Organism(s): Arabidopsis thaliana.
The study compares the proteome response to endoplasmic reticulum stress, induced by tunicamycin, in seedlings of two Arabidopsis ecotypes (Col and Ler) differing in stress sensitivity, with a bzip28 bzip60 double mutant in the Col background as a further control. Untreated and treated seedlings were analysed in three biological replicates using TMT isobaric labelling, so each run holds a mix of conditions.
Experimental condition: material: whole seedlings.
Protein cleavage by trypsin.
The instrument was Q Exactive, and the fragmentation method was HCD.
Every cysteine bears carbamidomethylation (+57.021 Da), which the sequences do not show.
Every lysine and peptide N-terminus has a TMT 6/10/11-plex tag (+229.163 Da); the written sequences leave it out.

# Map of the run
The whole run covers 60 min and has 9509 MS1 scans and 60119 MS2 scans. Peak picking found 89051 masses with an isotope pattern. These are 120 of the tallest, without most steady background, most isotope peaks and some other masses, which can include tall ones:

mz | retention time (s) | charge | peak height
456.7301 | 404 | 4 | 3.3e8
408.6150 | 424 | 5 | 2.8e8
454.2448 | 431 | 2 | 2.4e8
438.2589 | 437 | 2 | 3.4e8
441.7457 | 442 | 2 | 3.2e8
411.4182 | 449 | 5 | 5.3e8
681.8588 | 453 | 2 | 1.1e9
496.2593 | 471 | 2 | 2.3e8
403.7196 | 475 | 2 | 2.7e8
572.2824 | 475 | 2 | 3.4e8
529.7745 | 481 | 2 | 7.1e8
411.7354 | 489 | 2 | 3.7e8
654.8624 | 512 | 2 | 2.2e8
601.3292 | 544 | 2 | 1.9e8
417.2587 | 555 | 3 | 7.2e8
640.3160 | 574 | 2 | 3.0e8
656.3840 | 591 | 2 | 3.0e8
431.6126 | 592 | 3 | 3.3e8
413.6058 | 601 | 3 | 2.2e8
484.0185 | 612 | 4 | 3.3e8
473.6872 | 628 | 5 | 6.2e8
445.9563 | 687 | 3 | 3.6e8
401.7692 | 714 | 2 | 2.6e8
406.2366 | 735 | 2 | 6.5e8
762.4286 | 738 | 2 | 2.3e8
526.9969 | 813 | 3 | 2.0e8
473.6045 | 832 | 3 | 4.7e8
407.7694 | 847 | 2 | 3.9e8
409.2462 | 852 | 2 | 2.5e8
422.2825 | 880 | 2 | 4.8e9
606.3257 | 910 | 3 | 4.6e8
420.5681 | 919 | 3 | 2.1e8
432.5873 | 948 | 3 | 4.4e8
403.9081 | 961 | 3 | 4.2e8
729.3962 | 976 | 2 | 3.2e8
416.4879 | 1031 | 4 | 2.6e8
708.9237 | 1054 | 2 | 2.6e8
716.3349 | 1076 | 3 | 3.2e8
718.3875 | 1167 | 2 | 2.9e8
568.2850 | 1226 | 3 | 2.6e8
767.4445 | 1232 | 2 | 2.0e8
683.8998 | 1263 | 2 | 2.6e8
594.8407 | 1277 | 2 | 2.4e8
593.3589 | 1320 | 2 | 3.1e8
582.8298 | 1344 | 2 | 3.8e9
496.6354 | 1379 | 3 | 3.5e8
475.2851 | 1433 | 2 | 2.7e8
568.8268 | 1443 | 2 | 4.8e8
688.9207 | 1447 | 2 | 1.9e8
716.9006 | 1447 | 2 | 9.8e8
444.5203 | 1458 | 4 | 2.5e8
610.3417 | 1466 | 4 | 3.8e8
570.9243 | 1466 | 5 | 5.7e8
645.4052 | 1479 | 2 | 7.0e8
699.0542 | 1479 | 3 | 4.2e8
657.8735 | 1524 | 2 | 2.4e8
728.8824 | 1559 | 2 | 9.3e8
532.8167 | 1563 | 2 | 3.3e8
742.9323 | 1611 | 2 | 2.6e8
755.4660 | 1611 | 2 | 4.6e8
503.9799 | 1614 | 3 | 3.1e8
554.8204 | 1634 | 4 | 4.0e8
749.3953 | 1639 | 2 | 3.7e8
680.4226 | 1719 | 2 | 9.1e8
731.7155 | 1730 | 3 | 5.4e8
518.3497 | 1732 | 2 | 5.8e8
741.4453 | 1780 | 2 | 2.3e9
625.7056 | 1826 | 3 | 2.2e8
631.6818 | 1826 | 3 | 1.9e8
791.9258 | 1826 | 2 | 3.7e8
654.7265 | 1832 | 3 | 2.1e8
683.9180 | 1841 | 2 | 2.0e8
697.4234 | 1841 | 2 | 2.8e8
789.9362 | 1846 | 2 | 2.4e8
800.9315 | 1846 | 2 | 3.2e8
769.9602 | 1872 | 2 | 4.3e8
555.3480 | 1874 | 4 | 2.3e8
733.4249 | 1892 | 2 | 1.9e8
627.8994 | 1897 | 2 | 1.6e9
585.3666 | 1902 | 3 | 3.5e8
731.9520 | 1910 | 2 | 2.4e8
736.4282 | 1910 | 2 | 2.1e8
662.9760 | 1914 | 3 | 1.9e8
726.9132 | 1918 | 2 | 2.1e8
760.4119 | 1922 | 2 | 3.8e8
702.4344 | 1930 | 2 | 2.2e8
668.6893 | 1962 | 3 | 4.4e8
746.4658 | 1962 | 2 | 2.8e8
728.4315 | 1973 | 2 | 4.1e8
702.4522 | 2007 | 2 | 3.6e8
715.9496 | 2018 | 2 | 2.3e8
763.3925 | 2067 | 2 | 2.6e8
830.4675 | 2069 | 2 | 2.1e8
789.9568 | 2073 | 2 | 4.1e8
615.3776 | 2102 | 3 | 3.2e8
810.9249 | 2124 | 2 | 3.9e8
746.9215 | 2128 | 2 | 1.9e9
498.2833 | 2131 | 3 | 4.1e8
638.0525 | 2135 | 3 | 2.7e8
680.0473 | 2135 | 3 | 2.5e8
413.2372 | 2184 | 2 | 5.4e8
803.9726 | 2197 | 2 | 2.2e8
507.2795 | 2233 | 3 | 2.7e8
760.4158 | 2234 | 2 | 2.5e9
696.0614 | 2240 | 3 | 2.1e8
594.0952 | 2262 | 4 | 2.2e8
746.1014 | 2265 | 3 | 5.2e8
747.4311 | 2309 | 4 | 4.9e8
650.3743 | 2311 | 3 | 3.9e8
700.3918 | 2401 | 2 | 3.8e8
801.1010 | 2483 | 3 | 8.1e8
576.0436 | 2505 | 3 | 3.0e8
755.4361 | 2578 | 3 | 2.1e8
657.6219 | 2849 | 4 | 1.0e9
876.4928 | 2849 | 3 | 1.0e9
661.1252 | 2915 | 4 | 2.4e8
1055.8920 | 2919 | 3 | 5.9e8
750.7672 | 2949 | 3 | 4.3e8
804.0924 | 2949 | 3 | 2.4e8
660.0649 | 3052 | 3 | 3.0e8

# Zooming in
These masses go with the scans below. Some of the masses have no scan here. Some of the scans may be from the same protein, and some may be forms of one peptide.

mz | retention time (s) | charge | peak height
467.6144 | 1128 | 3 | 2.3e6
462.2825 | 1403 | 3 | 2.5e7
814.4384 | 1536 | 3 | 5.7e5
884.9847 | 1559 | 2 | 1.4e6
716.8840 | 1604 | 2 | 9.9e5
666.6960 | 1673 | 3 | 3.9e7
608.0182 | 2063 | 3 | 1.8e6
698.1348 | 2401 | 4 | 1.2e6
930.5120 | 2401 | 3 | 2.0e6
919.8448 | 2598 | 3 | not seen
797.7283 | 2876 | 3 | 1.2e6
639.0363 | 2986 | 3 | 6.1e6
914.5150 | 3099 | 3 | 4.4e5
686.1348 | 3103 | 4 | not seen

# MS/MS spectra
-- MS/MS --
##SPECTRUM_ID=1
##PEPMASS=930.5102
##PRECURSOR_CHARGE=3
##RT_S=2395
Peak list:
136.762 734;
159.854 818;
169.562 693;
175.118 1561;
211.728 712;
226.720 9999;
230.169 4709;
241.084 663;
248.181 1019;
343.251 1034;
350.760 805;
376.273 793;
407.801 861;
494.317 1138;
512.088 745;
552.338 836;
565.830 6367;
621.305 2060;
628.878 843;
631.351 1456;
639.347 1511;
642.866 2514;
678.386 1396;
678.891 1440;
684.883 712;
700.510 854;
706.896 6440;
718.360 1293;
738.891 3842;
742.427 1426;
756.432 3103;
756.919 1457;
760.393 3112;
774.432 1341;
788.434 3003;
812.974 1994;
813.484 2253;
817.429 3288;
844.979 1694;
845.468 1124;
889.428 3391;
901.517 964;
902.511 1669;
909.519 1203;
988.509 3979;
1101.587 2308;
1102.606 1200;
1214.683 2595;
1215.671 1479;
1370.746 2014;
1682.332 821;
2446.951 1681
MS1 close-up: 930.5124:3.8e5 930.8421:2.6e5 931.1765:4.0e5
Fragment annotation:
175.118 y1
631.351 y7
760.393 y8
889.428 y9
988.509 y10
1101.587 y11
1214.683 y12
1370.746 y14
756.919 y16++
343.251 b1
700.510 b2
350.760 b2++
565.830 b5++
639.347 b6++
738.891 b9++
788.434 b10++
844.979 b11++
901.517 b12++
230.169 whole tag
845.468 b11++ isotope
1102.606 y11 isotope
1215.671 y12 isotope
Candidate sequences:
#1 LKPW(+31.99)DM(+15.99)AAGVLIVEEAGGAVTR: 85%
#2 none of these: 15%

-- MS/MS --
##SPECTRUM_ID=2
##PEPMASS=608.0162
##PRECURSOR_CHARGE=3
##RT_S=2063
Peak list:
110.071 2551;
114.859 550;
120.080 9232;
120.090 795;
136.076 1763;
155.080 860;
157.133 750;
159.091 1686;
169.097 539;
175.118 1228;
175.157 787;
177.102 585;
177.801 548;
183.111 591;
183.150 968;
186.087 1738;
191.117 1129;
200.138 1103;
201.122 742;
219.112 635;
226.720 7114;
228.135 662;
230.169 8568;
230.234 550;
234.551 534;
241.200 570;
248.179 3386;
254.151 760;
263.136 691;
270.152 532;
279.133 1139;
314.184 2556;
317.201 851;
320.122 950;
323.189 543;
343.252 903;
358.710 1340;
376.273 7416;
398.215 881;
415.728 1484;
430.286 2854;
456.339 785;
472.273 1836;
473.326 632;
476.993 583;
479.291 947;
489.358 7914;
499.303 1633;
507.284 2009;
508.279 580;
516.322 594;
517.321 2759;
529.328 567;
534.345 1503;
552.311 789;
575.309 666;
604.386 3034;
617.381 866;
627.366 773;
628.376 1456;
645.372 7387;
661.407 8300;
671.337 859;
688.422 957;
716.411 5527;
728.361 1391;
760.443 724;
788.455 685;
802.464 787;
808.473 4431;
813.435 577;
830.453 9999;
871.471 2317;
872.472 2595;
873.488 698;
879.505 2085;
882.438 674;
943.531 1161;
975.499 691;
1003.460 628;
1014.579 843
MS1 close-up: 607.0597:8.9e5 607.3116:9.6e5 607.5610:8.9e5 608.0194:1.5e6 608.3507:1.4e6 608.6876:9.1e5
Fragment annotation:
376.273 y1
489.358 y2
604.386 y3
661.407 y4
808.473 y5
879.505 y6
317.201 b1
430.286 b2
517.321 b3
645.372 b4
716.411 b5
830.453 b6
943.531 b7
1014.579 b8
499.303 b3-H2O
627.366 b4-H2O
813.435 b6-NH3
617.381 a4
688.422 a5
802.464 a6
183.111 int LS-H2O
186.087 int AN
191.117 int AF-CO
200.138 int NL-CO
201.122 int LS
219.112 int AF
228.135 int NL
320.122 int FGD
120.080 imm. F
230.169 whole tag
Candidate sequences:
#1 SLSQANLAFGDLK: 99%

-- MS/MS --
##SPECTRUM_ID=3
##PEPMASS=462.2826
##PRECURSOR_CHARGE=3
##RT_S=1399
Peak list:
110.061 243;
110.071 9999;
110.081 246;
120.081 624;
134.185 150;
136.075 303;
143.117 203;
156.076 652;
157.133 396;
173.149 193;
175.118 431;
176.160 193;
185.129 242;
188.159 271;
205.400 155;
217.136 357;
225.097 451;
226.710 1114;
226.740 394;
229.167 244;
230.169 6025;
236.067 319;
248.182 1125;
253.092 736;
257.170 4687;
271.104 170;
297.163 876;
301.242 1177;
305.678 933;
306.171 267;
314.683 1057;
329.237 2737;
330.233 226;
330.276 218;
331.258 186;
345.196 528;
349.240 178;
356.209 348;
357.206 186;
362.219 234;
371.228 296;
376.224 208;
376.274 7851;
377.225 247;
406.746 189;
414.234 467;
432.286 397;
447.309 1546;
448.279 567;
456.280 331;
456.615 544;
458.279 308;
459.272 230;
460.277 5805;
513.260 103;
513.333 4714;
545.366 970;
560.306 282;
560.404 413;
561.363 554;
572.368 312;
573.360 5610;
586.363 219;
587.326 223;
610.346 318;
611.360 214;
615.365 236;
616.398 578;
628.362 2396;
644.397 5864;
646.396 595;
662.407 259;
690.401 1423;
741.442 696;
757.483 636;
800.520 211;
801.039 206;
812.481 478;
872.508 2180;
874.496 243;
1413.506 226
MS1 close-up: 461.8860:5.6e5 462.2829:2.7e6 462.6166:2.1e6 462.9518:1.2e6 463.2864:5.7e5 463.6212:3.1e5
Fragment annotation:
376.274 y1
513.333 y2
257.170 y2++
628.362 y3
314.683 y3++
741.442 y4
371.228 y4++
812.481 y5
406.746 y5++
329.237 b1
460.277 b2
573.360 b3
644.397 b4
757.483 b5
872.508 b6
610.346 y3-H2O
305.678 y3-H2O++
306.171 y3-NH3++
362.219 y4-H2O++
301.242 a1
432.286 a2
545.366 a3
616.398 a4
456.280 p-H2O+++
157.133 int IA-CO
185.129 int IA
225.097 int DH-CO
253.092 int DH
110.071 imm. H
230.169 whole tag
456.615 p-H2O+++ isotope
611.360 y3-H2O isotope
Candidate sequences:
#1 VMIALDHK: 99%

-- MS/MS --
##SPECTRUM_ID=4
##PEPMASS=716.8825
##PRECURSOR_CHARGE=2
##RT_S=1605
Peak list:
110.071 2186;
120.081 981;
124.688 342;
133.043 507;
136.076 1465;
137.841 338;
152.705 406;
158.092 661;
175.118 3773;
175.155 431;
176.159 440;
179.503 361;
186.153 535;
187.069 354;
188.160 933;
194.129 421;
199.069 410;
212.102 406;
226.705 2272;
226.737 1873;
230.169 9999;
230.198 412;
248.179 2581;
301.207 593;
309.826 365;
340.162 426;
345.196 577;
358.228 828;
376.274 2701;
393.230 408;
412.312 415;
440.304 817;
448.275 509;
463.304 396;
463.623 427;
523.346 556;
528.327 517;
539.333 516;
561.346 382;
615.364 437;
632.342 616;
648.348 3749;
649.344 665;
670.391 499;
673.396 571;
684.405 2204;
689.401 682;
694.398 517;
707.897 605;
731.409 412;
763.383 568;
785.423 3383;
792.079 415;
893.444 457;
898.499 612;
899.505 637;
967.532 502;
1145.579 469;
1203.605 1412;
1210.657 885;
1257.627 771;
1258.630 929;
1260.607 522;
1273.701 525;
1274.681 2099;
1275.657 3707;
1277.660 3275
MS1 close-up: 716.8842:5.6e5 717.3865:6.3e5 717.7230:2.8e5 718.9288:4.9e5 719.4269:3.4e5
Fragment annotation:
175.118 y1
648.348 y5
763.383 y6
440.304 b2
670.391 b4
785.423 b5
898.499 b6
1145.579 b8
1258.630 b9
158.092 y1-NH3
523.346 b3-H2O
412.312 a2
707.897 p-H2O++
133.043 imm. C(cam)
230.169 whole tag
649.344 y5 isotope
899.505 b6 isotope
Candidate sequences:
#1 PLTEDICSLR: 90%

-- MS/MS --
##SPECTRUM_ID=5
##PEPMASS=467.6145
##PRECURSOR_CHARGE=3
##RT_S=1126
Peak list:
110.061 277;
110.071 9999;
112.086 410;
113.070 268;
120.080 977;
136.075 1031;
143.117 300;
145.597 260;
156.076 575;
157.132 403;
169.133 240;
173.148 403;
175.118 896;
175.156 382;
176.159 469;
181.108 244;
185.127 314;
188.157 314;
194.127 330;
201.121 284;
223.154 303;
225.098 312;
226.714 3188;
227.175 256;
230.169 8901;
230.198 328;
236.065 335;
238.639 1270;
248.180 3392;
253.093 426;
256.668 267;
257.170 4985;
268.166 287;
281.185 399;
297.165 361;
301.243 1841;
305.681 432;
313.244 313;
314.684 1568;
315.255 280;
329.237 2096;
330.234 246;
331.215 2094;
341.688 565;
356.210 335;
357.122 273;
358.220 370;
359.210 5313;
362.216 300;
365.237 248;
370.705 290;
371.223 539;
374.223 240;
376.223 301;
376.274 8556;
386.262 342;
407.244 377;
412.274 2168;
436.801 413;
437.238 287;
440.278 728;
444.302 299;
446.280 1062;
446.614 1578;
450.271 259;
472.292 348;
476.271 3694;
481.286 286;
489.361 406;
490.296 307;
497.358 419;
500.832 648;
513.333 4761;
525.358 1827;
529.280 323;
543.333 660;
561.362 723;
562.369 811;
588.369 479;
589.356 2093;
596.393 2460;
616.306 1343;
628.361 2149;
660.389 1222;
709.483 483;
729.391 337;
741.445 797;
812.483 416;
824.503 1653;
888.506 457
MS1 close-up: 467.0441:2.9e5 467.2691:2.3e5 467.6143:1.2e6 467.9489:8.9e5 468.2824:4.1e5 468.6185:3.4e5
Compared with scan 3, the neutral mass is about 16.00 Da heavier. The peaks in common include scan 3's y1, y2, y2++, y3, y3++, y4, y4++ and y5. Shifted by that mass: scan 3's b2 to 476.271, b3 to 589.356, b4 to 660.389, b6 to 888.506.
Fragment annotation:
376.274 y1
513.333 y2
257.170 y2++
628.361 y3
314.684 y3++
741.445 y4
371.223 y4++
812.483 y5
329.237 b1
476.271 b2
589.356 b3
660.389 b4
888.506 b6
305.681 y3-H2O++
362.216 y4-H2O++
412.274 b2-CH4SO
525.358 b3-CH4SO
596.393 b4-CH4SO
709.483 b5-CH4SO
824.503 b6-CH4SO
301.243 a1
561.362 a3
446.280 p-CH4SO+++
157.132 int IA-CO
185.127 int IA
225.098 int DH-CO
253.093 int DH
110.071 imm. H
230.169 whole tag
446.614 p-CH4SO+++ isotope
Candidate sequences:
#1 VM(+15.99)IALDHK: 99%

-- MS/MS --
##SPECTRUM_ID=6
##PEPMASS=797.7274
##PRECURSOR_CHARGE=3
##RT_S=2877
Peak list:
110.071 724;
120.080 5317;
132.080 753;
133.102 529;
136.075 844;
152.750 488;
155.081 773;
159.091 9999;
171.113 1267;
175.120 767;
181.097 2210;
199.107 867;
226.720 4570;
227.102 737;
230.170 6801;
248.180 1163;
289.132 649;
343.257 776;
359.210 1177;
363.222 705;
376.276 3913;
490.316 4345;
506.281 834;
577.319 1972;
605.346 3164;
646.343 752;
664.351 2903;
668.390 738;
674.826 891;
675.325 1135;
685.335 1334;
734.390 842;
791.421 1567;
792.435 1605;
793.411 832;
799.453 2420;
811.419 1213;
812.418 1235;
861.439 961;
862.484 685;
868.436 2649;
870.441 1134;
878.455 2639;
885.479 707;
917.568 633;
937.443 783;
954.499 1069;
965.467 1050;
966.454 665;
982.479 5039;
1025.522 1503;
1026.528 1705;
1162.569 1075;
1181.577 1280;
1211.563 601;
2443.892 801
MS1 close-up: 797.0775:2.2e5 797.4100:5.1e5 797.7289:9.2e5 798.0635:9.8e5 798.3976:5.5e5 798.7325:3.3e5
Fragment annotation:
376.276 y1
490.316 y2
605.346 y3
791.421 y4
878.455 y5
1025.522 y6
359.210 b1
506.281 b2
577.319 b3
664.351 b4
811.419 b5
868.436 b6
982.479 b7
861.439 y5-NH3
646.343 b4-H2O
793.411 b5-H2O
965.467 b7-NH3
1162.569 b9-H2O
954.499 a7
171.113 int PT-CO
181.097 int PT-H2O
199.107 int PT
120.080 imm. F
159.091 imm. W
230.170 whole tag
792.435 y4 isotope
812.418 b5 isotope
966.454 b7-NH3 isotope
1026.528 y6 isotope
Candidate sequences:
#1 EFASFGNPTWFSWDNK: 99%

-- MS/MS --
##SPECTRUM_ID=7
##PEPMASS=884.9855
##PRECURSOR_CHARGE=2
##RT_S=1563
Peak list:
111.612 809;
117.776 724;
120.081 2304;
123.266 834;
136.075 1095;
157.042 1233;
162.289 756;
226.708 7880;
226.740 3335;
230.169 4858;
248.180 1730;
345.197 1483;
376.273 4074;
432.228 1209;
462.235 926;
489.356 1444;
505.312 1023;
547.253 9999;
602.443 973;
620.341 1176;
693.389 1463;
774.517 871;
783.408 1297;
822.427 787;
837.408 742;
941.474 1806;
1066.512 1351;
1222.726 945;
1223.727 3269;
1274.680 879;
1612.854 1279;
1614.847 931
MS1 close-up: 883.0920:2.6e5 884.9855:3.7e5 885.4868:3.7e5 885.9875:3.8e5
Fragment annotation:
376.273 y1
489.356 y2
602.443 y3
774.517 y5
1222.726 y9
345.197 b1
432.228 b2
547.253 b3
136.075 imm. Y
230.169 whole tag
Candidate sequences:
#1 DSDPTYSATLLK: 99%

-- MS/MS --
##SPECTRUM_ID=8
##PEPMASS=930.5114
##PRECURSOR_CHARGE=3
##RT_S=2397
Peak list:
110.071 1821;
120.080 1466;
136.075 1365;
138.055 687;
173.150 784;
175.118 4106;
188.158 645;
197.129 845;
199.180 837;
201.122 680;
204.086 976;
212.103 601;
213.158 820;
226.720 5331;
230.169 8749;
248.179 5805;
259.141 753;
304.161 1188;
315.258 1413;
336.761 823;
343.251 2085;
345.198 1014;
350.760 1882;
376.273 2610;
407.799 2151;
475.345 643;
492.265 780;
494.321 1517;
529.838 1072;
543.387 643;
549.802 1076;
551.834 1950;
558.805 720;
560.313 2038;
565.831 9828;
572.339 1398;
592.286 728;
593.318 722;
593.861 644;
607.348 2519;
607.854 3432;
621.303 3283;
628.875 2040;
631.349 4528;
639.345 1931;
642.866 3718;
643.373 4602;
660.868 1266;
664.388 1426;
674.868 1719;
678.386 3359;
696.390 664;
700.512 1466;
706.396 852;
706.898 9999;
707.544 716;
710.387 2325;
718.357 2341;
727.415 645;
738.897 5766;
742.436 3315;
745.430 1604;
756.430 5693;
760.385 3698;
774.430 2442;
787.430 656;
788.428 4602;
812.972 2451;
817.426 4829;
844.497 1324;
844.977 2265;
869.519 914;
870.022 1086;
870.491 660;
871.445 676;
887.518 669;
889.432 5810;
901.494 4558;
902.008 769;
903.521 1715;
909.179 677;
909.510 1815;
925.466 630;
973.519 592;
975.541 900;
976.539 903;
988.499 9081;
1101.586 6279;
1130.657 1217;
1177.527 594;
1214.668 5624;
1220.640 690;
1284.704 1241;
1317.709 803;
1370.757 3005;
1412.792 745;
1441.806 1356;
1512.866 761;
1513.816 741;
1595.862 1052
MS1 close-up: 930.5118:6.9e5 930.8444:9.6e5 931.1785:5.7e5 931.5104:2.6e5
The same precursor as scan 1 and at about the same time. Recurring here: scan 1's y1, y7, y8, y9, y10, y11, y12 and y14.
Fragment annotation:
175.118 y1
560.313 y6
631.349 y7
760.385 y8
889.432 y9
988.499 y10
1101.586 y11
1214.668 y12
1370.757 y14
1441.806 y15
343.251 b1
700.512 b2
350.760 b2++
1130.657 b5
565.831 b5++
639.345 b6++
674.868 b7++
710.387 b8++
738.897 b9++
788.428 b10++
844.977 b11++
259.141 y2-NH3
1595.862 y17-CH4SO
1412.792 b9-CH4SO
315.258 a1
909.179 p-CH4SO+++
201.122 int VT
213.158 int VL
230.169 whole tag
909.510 p-CH4SO+++ isotope
Candidate sequences:
#1 LKPW(+31.99)DM(+15.99)AAGVLIVEEAGGAVTR: 85%
#2 none of these: 15%

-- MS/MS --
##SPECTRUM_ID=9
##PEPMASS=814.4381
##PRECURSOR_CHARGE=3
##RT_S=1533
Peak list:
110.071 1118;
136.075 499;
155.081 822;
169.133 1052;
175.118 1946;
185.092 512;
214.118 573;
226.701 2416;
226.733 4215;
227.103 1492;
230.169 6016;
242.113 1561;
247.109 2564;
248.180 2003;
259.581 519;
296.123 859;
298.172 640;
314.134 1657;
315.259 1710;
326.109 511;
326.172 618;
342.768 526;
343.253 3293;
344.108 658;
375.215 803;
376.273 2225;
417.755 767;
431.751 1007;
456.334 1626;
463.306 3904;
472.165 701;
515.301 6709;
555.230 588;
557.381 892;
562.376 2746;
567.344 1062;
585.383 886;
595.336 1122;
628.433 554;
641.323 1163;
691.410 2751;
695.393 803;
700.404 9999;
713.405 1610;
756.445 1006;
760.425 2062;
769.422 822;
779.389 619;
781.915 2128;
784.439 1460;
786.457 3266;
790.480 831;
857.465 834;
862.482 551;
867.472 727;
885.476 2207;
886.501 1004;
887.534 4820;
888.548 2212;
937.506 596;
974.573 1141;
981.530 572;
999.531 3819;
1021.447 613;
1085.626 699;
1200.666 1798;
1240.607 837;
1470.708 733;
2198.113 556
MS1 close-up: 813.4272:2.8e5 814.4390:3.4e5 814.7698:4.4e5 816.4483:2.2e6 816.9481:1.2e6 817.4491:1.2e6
Fragment annotation:
376.273 y1
463.306 y2
562.376 y3
691.410 y4
790.480 y5
887.534 y6
974.573 y7
1200.666 y9
343.253 b1
515.301 b3
713.405 b5
784.439 b6
885.476 b7
999.531 b8
1240.607 b11
695.393 b5-H2O
867.472 b7-H2O
981.530 b8-H2O
315.259 a1
756.445 a6
242.113 int PGS
296.123 int DPT-H2O
314.134 int DPT
326.172 int PVE
555.230 int PGSPES
230.169 whole tag
888.548 y6 isotope
Candidate sequences:
#1 LGDPTATNPGSPESPVEVSK at M+1: 99%

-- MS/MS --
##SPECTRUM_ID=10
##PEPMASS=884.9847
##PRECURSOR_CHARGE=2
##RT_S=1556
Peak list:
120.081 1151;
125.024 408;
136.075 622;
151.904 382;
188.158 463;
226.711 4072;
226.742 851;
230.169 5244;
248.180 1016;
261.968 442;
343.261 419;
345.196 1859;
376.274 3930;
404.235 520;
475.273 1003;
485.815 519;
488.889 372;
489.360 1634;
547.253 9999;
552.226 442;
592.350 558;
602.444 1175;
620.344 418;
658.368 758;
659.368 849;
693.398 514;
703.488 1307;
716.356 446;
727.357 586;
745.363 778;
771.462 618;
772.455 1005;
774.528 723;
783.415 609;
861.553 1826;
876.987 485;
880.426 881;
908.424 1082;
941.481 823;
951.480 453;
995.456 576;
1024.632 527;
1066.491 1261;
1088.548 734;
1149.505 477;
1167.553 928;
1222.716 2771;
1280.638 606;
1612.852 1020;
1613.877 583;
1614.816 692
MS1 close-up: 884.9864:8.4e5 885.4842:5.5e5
The same precursor as scan 7 and at about the same time. The peaks in common include that scan's b1, b3, y1, y2, y3, y5 and y9.
Fragment annotation:
376.274 y1
489.360 y2
602.444 y3
703.488 y4
774.528 y5
861.553 y6
1024.632 y7
1222.716 y9
345.196 b1
547.253 b3
745.363 b5
908.424 b6
995.456 b7
1066.491 b8
1167.553 b9
1280.638 b10
727.357 b5-H2O
1149.505 b9-H2O
404.235 a2
880.426 a6
136.075 imm. Y
230.169 whole tag
Candidate sequences:
#1 DSDPTYSATLLK: 99%

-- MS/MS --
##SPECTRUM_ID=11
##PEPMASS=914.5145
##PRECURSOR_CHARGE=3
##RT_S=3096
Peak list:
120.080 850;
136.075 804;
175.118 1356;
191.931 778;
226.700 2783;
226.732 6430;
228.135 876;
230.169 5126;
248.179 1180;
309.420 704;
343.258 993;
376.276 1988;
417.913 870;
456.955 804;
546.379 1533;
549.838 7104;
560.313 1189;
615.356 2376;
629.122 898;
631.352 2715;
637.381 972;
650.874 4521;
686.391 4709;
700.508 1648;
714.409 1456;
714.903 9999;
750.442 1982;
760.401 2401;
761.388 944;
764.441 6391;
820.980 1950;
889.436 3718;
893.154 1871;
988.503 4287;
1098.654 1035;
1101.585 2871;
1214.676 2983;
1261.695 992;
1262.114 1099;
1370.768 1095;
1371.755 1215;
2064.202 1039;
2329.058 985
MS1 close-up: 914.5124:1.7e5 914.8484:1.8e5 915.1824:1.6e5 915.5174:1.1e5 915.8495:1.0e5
Against scan 1, this peptide measures about 47.99 Da lighter. Shared peaks include scan 1's y1, y7, y8, y9, y10, y11, y12 and y14. Moved by the same mass, divided by the ion's charge: that scan's b6++ to 615.356, b9++ to 714.903, b10++ to 764.441, b11++ to 820.980.
Fragment annotation:
175.118 y1
560.313 y6
631.352 y7
760.401 y8
889.436 y9
988.503 y10
1101.585 y11
1214.676 y12
1370.768 y14
343.258 b1
700.508 b2
1098.654 b5
549.838 b5++
615.356 b6++
650.874 b7++
686.391 b8++
714.903 b9++
764.441 b10++
820.980 b11++
228.135 int AGV
230.169 whole tag
1371.755 y14 isotope
Candidate sequences:
#1 LKPWDMAAGVLIVEEAGGAVTR: 99%

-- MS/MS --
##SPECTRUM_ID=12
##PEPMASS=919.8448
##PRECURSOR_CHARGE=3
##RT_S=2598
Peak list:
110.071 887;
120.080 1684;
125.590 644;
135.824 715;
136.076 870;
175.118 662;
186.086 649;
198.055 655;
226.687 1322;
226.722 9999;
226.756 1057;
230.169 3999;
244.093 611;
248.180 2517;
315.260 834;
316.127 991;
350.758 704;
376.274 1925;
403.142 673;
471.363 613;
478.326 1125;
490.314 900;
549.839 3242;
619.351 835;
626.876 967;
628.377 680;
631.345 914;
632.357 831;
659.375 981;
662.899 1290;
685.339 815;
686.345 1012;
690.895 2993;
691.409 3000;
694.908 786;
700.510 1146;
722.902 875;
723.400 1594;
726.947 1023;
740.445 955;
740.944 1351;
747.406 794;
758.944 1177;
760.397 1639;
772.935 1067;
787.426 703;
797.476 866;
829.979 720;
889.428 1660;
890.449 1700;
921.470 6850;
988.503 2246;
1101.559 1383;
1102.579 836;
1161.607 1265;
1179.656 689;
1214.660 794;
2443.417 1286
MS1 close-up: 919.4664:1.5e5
Compared with scan 11, the neutral mass is about 15.99 Da heavier. Shared peaks include that scan's b2, b5++, y1, y7, y8, y9, y10 and y12. Shifted by that mass, divided by the ion's charge: that scan's b9++ to 722.902.
Fragment annotation:
175.118 y1
631.345 y7
760.397 y8
889.428 y9
988.503 y10
1101.559 y11
1214.660 y12
700.510 b2
350.758 b2++
549.839 b5++
722.902 b9++
315.260 a1
230.169 whole tag
1102.579 y11 isotope
Candidate sequences:
#1 LKPWDM(+15.99)AAGVLIVEEAGGAVTR: 90%

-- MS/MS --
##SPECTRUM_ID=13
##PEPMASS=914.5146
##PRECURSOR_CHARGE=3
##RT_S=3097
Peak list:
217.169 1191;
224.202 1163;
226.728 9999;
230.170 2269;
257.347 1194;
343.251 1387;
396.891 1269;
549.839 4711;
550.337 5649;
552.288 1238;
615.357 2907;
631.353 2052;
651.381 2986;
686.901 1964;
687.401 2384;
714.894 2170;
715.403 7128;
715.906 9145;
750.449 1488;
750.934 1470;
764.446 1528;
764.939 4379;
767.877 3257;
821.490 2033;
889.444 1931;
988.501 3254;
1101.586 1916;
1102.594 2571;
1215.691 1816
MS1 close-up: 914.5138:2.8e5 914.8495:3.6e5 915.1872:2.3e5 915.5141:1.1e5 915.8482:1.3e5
Same precursor as scan 11 and at about the same time. Shared peaks include that scan's b5++, b6++, b9++, b10++, y7, y9, y10 and y11.
Fragment annotation:
631.353 y7
889.444 y9
988.501 y10
1101.586 y11
343.251 b1
549.839 b5++
615.357 b6++
714.894 b9++
764.446 b10++
230.170 whole tag
550.337 b5++ isotope
1102.594 y11 isotope
Candidate sequences:
#1 LKPWDMAAGVLIVEEAGGAVTR: 90%

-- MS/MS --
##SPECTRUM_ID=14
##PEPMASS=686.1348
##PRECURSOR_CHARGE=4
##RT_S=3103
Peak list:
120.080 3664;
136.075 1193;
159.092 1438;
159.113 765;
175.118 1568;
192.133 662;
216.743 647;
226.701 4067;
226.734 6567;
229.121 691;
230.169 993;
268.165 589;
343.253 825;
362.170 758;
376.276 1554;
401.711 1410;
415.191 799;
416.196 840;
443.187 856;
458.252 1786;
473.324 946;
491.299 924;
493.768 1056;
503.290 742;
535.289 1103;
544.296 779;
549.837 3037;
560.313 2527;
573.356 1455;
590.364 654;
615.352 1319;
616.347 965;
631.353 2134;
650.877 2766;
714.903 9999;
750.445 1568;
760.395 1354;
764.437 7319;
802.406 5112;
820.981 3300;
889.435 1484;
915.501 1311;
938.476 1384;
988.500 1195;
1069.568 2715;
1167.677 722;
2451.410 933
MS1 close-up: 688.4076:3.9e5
The same neutral mass as scan 11, in a different charge state and at about the same time. Recurring here: that scan's b10++, b11++, y1, y6, y7, y8, y9 and y10.
Fragment annotation:
175.118 y1
503.290 y5
560.313 y6
631.353 y7
760.395 y8
889.435 y9
988.500 y10
343.253 b1
549.837 b5++
615.352 b6++
650.877 b7++
714.903 b9++
764.437 b10++
820.981 b11++
229.121 int VE
159.092 imm. W
230.169 whole tag
Candidate sequences:
#1 LKPWDMAAGVLIVEEAGGAVTR: 99%

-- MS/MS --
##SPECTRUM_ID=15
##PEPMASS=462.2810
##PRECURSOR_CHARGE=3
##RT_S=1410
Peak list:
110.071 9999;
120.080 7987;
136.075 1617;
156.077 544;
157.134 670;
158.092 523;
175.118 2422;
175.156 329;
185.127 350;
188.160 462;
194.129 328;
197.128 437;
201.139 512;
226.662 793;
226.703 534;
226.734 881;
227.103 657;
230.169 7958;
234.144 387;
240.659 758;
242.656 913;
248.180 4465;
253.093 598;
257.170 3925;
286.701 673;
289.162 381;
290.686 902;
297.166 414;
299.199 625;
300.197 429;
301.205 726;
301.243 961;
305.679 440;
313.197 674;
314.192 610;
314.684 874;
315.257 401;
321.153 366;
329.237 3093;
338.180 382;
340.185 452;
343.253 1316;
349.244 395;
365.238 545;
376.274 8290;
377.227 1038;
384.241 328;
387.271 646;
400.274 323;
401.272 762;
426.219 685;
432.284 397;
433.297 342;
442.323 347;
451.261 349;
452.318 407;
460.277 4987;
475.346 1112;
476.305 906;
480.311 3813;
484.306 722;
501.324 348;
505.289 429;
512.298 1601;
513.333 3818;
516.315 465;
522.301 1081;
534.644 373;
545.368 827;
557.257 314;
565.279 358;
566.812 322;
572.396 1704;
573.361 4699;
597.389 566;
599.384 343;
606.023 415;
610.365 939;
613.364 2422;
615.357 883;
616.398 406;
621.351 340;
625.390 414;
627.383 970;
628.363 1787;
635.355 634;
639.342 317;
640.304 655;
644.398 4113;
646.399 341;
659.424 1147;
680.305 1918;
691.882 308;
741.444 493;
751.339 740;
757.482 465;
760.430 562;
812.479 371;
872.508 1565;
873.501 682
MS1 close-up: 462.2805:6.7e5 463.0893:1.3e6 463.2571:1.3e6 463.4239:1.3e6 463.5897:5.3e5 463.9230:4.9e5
Same precursor as scan 3 and at about the same time. The peaks in common include scan 3's b6, y1, y2, y2++, y3, y3++, y4 and y5.
Fragment annotation:
376.274 y1
513.333 y2
257.170 y2++
628.363 y3
314.684 y3++
741.444 y4
812.479 y5
329.237 b1
460.277 b2
573.361 b3
644.398 b4
757.482 b5
872.508 b6
505.289 b7++
305.679 y3-H2O++
301.243 a1
432.284 a2
545.368 a3
616.398 a4
157.134 int IA-CO
185.127 int IA
253.093 int DH
110.071 imm. H
230.169 whole tag
873.501 b6 isotope
Candidate sequences:
#1 VMIALDHK: 99%

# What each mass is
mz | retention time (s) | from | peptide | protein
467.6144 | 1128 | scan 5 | VM(+15.99)IALDHK | hypothetical protein (A0A7G2EVJ2)
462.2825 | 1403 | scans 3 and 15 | VMIALDHK | hypothetical protein (A0A7G2EVJ2)
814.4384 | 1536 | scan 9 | LGDPTATNPGSPESPVEVSK at M+1 | hypothetical protein (A0A7G2EVJ2)
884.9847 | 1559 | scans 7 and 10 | DSDPTYSATLLK | At1g75680
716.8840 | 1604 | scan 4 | PLTEDICSLR | -
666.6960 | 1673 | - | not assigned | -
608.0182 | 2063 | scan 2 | SLSQANLAFGDLK | hypothetical protein (A0A7G2EVJ2)
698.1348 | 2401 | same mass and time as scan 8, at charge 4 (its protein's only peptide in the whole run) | LKPW(+31.99)DM(+15.99)AAGVLIVEEAGGAVTR | IMPL1 (rests on one peptide)
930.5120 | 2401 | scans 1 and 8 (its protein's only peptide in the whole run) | LKPW(+31.99)DM(+15.99)AAGVLIVEEAGGAVTR | IMPL1 (rests on one peptide)
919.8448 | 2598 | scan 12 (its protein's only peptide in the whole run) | LKPWDM(+15.99)AAGVLIVEEAGGAVTR | IMPL1 (rests on one peptide)
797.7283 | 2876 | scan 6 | EFASFGNPTWFSWDNK | At1g75680
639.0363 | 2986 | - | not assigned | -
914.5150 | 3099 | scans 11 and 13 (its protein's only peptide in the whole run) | LKPWDMAAGVLIVEEAGGAVTR | IMPL1 (rests on one peptide)
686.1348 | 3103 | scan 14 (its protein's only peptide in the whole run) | LKPWDMAAGVLIVEEAGGAVTR | IMPL1 (rests on one peptide)

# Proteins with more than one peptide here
- Scans 2, 3, 5, 9 and 15: 3 peptides of hypothetical protein (AT9943_LOCUS13791, A0A7G2EVJ2). These scans cover residues 9-28, 314-326 and 334-341 of its 348 residues.
- Scans 6, 7 and 10: 2 peptides of Endoglucanase 10 (At1g75680, Q8LCP6). These scans cover residues 220-231 and 293-308 of its 525 residues.